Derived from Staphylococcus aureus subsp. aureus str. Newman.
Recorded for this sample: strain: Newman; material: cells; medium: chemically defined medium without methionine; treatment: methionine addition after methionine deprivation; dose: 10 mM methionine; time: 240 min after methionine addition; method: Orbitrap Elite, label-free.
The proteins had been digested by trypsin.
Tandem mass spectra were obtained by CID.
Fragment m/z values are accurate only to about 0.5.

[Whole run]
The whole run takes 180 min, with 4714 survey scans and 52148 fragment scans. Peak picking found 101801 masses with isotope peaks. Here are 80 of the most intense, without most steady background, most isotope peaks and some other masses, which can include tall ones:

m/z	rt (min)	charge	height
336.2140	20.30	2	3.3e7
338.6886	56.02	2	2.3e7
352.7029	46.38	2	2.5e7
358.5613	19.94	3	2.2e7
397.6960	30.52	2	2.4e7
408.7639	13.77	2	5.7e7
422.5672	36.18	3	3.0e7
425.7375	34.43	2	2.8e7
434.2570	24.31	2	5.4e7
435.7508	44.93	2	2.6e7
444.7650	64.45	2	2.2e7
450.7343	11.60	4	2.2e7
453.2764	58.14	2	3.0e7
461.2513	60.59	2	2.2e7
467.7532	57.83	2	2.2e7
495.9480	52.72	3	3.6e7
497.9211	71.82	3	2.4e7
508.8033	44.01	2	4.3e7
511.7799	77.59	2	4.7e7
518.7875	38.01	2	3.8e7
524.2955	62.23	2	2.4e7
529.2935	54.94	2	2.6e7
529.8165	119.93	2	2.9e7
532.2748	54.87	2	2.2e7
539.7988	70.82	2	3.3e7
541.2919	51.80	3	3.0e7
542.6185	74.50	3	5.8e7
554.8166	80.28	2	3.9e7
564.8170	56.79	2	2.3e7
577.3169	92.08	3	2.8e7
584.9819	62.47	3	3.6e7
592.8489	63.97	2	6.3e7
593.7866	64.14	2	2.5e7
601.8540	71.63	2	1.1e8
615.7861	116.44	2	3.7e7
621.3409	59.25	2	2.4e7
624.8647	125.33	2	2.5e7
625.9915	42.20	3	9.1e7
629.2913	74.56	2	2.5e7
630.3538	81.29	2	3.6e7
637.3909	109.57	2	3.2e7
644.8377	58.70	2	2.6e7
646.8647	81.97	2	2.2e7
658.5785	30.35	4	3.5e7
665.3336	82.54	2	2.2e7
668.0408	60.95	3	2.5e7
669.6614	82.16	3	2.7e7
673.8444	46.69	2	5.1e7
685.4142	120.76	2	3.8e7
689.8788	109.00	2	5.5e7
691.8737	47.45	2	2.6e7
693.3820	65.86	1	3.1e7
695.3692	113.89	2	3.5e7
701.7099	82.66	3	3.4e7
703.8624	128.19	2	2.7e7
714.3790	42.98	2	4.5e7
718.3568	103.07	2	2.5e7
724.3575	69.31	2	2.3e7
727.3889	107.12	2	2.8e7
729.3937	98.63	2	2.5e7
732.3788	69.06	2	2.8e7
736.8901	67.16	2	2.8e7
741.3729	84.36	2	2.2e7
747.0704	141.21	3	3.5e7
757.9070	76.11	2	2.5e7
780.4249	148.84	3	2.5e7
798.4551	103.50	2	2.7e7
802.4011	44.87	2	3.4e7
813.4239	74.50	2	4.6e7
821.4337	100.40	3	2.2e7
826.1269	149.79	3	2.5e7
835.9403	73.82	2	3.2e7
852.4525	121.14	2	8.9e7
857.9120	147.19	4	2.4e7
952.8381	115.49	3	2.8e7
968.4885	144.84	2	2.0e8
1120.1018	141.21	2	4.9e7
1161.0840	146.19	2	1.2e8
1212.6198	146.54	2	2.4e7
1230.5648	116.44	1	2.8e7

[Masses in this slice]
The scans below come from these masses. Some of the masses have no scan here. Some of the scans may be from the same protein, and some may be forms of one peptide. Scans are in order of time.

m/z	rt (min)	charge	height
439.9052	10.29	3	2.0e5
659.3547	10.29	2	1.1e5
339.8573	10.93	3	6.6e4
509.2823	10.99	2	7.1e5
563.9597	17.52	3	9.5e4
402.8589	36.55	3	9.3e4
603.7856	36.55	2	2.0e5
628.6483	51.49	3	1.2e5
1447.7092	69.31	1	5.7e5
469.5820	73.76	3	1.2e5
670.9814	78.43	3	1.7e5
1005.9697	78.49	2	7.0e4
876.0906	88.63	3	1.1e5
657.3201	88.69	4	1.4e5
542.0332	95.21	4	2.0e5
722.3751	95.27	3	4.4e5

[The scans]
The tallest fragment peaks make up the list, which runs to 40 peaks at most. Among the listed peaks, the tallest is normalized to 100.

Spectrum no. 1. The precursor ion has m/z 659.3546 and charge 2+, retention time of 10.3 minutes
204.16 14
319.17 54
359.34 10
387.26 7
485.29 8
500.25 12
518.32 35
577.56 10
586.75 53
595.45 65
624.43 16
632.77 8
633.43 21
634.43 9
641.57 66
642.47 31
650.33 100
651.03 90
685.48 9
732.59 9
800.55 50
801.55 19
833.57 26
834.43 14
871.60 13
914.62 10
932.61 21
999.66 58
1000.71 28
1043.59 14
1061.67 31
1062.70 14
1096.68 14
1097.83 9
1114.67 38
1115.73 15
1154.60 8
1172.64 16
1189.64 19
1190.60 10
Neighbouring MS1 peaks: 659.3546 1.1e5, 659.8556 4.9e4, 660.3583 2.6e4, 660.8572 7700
Assigned peaks:
* 204.16 = y2
* 319.17 = y3
* 485.29 = b4
* 518.32 = y5
* 595.45 = y11(2+)
* 633.43 = y6
* 634.43 = y6 iso1
* 650.33 = p-H2O(2+)
* 685.48 = b6
* 732.59 = y7
* 800.55 = b7
* 801.55 = b7 iso1
* 833.57 = y8
* 834.43 = y8 iso1
* 871.60 = b8
* 914.62 = y9-H2O
* 932.61 = y9
* 999.66 = b9
* 1000.71 = b9 iso1
* 1043.59 = y10-H2O
* 1061.67 = y10
* 1062.70 = y10 iso1
* 1096.68 = b10-H2O
* 1097.83 = b10-H2O iso1
* 1114.67 = b10
* 1115.73 = b10 iso1
* 1154.60 = b11-NH3
* 1172.64 = y11-NH3
* 1189.64 = y11
* 1190.60 = y11 iso1
Best candidate: KQEVTVDAKN[+0.9840]GK 99%
Source protein: Uncharacterized protein (NWMN_0364, A0A0H3K685)

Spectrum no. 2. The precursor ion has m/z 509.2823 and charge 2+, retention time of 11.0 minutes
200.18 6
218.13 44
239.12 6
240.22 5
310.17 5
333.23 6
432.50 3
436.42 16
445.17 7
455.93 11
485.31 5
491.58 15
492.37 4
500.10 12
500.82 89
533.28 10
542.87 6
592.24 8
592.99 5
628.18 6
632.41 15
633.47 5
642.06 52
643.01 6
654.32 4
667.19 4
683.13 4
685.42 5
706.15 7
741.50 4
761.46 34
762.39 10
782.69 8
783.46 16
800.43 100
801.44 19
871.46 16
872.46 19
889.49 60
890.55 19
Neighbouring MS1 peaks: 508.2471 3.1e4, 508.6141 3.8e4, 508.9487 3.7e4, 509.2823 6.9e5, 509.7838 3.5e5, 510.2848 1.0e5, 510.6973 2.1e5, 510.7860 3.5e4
Relative to scan 1, this peptide measures about 300.14 Da lighter. The peaks in common include scan 1's b4, b6, b7 and b8. Moved by the same mass: scan 1's y5 to 218.13 (y2 here), y6 to 333.23 (y3 here), y8 to 533.28 (y5 here), y9 to 632.41 (y6 here), y10 to 761.46 (y7 here).
Assigned peaks:
* 200.18 = y2-H2O
* 218.13 = y2
* 239.12 = b2-H2O
* 333.23 = y3
* 436.42 = b8(2+) or y8-H2O(2+)
* 445.17 = y8(2+)
* 485.31 = b4
* 500.10 = p-H2O(2+)
* 533.28 = y5
* 632.41 = y6
* 633.47 = y6 iso1
* 685.42 = b6
* 761.46 = y7
* 762.39 = y7 iso1
* 783.46 = b7-NH3
* 800.43 = b7
* 801.44 = b7 iso1
* 871.46 = b8
* 872.46 = y8-NH3
* 889.49 = y8
* 890.55 = y8 iso1
Best candidate: KQEVTVDAK 99%
Source protein: Uncharacterized protein (NWMN_0364, A0A0H3K685)

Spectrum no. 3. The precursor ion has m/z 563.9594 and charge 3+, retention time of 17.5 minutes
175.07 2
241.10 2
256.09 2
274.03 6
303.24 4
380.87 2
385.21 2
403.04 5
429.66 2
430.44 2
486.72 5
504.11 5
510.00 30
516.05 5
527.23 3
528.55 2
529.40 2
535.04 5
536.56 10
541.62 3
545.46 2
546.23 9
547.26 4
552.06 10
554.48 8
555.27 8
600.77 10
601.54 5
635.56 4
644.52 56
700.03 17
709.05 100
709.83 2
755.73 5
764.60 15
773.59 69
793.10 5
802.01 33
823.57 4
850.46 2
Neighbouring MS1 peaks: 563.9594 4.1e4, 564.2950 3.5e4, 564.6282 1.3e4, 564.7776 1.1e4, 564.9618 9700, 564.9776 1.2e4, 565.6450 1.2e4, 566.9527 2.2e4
Assigned peaks:
* 256.09 = b3-H2O
* 274.03 = b3
* 380.87 = y6(2+)
* 385.21 = b4-H2O
* 403.04 = b4
* 430.44 = y7(2+)
* 486.72 = y8(2+)
* 536.56 = y9(2+)
* 600.77 = y10(2+)
* 644.52 = y11(2+)
* 700.03 = y12-H2O(2+)
* 709.05 = y12(2+)
* 764.60 = y13-H2O(2+)
* 773.59 = y13(2+)
* 802.01 = y14(2+)
Best candidate: SGEESEVLVADKNK[+57.0215]K 30%; SGEESEVLVADK[+57.0215]NKK 30%; SGEESEVLVAD[+57.0215]KNKK 10%
Source protein: Uncharacterized protein (NWMN_0364, A0A0H3K685), if the peptide is right

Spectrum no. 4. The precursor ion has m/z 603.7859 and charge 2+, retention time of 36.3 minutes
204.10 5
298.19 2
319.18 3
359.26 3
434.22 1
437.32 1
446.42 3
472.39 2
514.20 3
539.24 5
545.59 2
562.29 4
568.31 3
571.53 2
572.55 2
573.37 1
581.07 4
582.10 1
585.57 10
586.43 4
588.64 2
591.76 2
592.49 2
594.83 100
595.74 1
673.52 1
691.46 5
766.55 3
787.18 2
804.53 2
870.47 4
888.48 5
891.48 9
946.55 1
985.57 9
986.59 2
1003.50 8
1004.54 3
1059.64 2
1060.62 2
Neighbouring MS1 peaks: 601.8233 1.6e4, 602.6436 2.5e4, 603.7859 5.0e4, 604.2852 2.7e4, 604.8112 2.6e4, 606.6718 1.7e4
Assigned peaks:
* 204.10 = y2
* 298.19 = b2-H2O
* 319.18 = y3
* 434.22 = y4
* 446.42 = y8(2+)
* 539.24 = y9(2+)
* 562.29 = y5
* 594.83 = p-H2O(2+)
* 691.46 = y6
* 804.53 = y7
* 870.47 = b7-H2O
* 888.48 = b7
* 891.48 = y8
* 985.57 = b8-H2O
* 1003.50 = b8
* 1004.54 = b8 iso1
Best candidate: EWSLEKDDGK 99%
Source protein: Uncharacterized protein (NWMN_0364, A0A0H3K685)

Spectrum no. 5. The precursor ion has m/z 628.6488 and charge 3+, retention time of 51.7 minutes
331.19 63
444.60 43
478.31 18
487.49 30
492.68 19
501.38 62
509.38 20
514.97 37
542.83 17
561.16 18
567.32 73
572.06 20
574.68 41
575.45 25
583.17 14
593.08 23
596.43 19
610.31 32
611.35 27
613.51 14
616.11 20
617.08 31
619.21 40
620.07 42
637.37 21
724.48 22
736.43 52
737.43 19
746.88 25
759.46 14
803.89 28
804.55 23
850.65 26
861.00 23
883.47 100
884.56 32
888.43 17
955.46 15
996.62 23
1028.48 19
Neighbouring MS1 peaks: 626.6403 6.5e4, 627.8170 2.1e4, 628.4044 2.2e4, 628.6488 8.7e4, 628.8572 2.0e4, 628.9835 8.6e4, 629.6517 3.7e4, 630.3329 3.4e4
Assigned peaks:
* 444.60 = b7(2+)
* 501.38 = b8(2+)
* 509.38 = y4
* 574.68 = b9(2+) or y14(3+)
* 637.37 = y5
* 736.43 = y6
* 737.43 = y6 iso1
* 746.88 = y12(2+)
* 759.46 = b6
* 803.89 = y13(2+)
* 883.47 = y7
* 884.56 = y7 iso1
* 888.43 = b7
* 996.62 = y8
Best candidate: YNDKTHEIFVQTNFK 99%
Source protein: Uncharacterized protein (NWMN_1721, A0A0H3K982)

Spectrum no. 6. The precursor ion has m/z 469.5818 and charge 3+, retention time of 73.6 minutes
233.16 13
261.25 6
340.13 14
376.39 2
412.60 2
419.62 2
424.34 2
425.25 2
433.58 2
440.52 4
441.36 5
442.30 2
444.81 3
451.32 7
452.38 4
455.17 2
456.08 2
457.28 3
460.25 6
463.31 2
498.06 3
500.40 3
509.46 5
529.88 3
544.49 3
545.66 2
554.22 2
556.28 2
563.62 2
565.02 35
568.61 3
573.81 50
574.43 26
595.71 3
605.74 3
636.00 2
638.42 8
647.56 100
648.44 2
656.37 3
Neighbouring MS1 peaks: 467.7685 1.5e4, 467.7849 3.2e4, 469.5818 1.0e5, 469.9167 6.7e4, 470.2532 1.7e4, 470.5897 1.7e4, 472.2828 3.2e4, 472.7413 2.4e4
Assigned peaks:
* 233.16 = a2
* 261.25 = b2
* 340.13 = y9(3+)
* 444.81 = y8(2+)
* 509.46 = y9(2+)
* 565.02 = y10-H2O(2+)
* 573.81 = y10(2+)
* 647.56 = y11(2+)
* 656.37 = b5
Best candidate: IFEEHLSAYGIK 99%
Source protein: Uncharacterized protein (NWMN_1721, A0A0H3K982)

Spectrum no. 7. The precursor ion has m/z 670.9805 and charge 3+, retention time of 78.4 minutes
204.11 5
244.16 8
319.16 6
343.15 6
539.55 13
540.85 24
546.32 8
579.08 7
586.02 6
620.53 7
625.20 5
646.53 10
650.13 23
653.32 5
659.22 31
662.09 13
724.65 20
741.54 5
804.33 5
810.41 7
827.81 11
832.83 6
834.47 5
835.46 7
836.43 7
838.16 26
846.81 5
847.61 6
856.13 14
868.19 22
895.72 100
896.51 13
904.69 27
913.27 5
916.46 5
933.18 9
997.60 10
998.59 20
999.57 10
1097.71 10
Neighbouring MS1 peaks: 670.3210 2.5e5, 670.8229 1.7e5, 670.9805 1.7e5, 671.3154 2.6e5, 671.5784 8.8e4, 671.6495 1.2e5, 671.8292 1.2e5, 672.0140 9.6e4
Relative to scan 4, the neutral mass is about 804.36 Da heavier. Shared peaks include that scan's y2, y3, y7 and y9(2+).
Assigned peaks:
* 204.11 = y2
* 319.16 = y3
* 539.55 = y9(2+)
* 540.85 = y14(3+)
* 546.32 = b5-H2O
* 579.08 = y15(3+)
* 724.65 = y12(2+)
* 804.33 = y7
* 810.41 = y14(2+)
* 838.16 = b14-H2O(2+)
* 846.81 = b14(2+)
* 868.19 = y15(2+)
* 895.72 = b15-H2O(2+)
* 904.69 = b15(2+)
* 916.46 = b8-H2O
Best candidate: EFDGDIKEWSLEKDDGK 99%
Source protein: Uncharacterized protein (NWMN_0364, A0A0H3K685)

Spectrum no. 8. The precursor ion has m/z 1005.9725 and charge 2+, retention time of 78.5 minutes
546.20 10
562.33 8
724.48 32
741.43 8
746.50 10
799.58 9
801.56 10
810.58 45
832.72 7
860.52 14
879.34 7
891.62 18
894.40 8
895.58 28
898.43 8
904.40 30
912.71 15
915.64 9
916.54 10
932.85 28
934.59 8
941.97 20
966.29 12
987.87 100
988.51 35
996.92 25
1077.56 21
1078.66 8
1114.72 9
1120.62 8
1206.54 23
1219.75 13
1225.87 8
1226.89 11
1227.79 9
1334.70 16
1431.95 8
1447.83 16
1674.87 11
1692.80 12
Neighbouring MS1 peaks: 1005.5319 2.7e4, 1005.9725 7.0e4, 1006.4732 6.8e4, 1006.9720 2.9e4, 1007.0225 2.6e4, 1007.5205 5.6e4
Same neutral mass as scan 7, in a different charge state and at about the same time. Recurring here: that scan's b15(2+), y12(2+) and y14(2+).
Assigned peaks:
* 546.20 = b5-H2O
* 562.33 = y5
* 724.48 = y12(2+)
* 801.56 = y14-H2O(2+)
* 810.58 = y14(2+)
* 891.62 = y8
* 904.40 = b15(2+)
* 934.59 = b8
* 996.92 = p-H2O(2+)
* 1077.56 = y9
* 1078.66 = y9 iso1
* 1120.62 = b9
* 1206.54 = y10
* 1334.70 = y11
* 1447.83 = y12
* 1674.87 = b14-H2O
* 1692.80 = b14
Best candidate: EFDGDIKEWSLEKDDGK 99%
Source protein: Uncharacterized protein (NWMN_0364, A0A0H3K685)

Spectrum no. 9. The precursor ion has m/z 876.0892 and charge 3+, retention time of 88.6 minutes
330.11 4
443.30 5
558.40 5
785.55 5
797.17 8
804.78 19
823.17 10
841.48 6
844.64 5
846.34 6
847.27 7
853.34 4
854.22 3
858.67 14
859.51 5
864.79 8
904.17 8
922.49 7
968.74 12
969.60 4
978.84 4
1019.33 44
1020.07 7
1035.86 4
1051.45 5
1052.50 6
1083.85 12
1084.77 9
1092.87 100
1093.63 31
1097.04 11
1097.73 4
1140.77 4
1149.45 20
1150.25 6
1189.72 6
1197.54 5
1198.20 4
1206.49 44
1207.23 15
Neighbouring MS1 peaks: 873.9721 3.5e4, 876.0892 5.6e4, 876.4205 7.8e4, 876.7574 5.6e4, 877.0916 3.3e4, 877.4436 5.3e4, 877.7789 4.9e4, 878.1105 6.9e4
Assigned peaks:
* 330.11 = b3
* 443.30 = b4
* 558.40 = y4
* 785.55 = y6
* 797.17 = y13(2+)
* 804.78 = y20(3+)
* 846.34 = y14(2+)
* 847.27 = y21(3+)
* 904.17 = y15(2+)
* 922.49 = y7
* 968.74 = y16(2+)
* 1019.33 = y17(2+)
* 1051.45 = y8
* 1083.85 = y18-H2O(2+) or y18-NH3(2+)
* 1092.87 = y18(2+)
* 1149.45 = y19(2+) or y9-NH3
* 1198.20 = b20(2+)
* 1206.49 = y20(2+)
Best candidate: SQNIFTEDVANKLDEHNIYYGR 99%
Source protein: Uncharacterized protein (NWMN_1721, A0A0H3K982)

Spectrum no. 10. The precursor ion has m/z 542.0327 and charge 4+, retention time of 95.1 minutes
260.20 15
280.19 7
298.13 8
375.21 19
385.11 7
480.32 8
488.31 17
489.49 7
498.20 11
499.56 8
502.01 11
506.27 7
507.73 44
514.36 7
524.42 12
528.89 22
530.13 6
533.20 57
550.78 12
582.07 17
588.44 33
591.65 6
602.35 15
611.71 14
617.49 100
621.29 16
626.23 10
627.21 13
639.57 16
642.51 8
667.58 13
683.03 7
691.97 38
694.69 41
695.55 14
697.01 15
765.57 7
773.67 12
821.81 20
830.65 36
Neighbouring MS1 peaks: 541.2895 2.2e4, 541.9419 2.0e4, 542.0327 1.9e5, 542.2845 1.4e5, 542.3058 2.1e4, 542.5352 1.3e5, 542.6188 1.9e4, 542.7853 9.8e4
Assigned peaks:
* 260.20 = y2
* 298.13 = b2-H2O
* 375.21 = y3
* 385.11 = b3-H2O
* 488.31 = y4
* 489.49 = y4 iso1
* 498.20 = b4-H2O
* 507.73 = y13(3+)
* 550.78 = y14(3+)
* 582.07 = y10(2+)
* 588.44 = y15(3+)
* 602.35 = y5
* 617.49 = y16(3+)
* 627.21 = b5-H2O
* 639.57 = y11(2+)
* 642.51 = b11-H2O(2+)
* 691.97 = b12-H2O(2+)
* 697.01 = y12(2+)
* 765.57 = y6
* 830.65 = b14-H2O(2+)
Best candidate: EWSLEKDDGKLVYNIDLK 99%
Source protein: Uncharacterized protein (NWMN_0364, A0A0H3K685)

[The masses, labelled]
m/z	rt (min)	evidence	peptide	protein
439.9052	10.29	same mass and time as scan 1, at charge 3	KQEVTVDAKN[+0.9840]GK	Uncharacterized protein (A0A0H3K685)
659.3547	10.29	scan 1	KQEVTVDAKN[+0.9840]GK	Uncharacterized protein (A0A0H3K685)
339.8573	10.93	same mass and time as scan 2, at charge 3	KQEVTVDAK	Uncharacterized protein (A0A0H3K685)
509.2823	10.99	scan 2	KQEVTVDAK	Uncharacterized protein (A0A0H3K685)
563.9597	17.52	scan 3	SGEESEVLVADKNK[+57.0215]K (only a guess)	Uncharacterized protein (A0A0H3K685), if the peptide is right
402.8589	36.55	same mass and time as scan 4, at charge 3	EWSLEKDDGK	Uncharacterized protein (A0A0H3K685)
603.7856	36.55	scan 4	EWSLEKDDGK	Uncharacterized protein (A0A0H3K685)
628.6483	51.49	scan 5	YNDKTHEIFVQTNFK	Uncharacterized protein (A0A0H3K982)
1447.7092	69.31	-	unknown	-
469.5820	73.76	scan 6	IFEEHLSAYGIK	Uncharacterized protein (A0A0H3K982)
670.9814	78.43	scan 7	EFDGDIKEWSLEKDDGK	Uncharacterized protein (A0A0H3K685)
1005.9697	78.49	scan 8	EFDGDIKEWSLEKDDGK	Uncharacterized protein (A0A0H3K685)
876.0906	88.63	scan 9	SQNIFTEDVANKLDEHNIYYGR	Uncharacterized protein (A0A0H3K982)
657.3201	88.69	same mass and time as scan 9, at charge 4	SQNIFTEDVANKLDEHNIYYGR	Uncharacterized protein (A0A0H3K982)
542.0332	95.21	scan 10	EWSLEKDDGKLVYNIDLK	Uncharacterized protein (A0A0H3K685)
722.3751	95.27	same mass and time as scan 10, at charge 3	EWSLEKDDGKLVYNIDLK	Uncharacterized protein (A0A0H3K685)

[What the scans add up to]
- Scans 1, 2, 4, 7, 8 and 10: 5 peptides of Uncharacterized protein (NWMN_0364, A0A0H3K685). These scans cover residues 142-166 and 171-182 of its 190 residues. Scan 3 may belong here too.
- Scans 5, 6 and 9: 3 peptides of Uncharacterized protein (NWMN_1721, A0A0H3K982). These scans cover residues 86-112 and 139-160 of its 262 residues.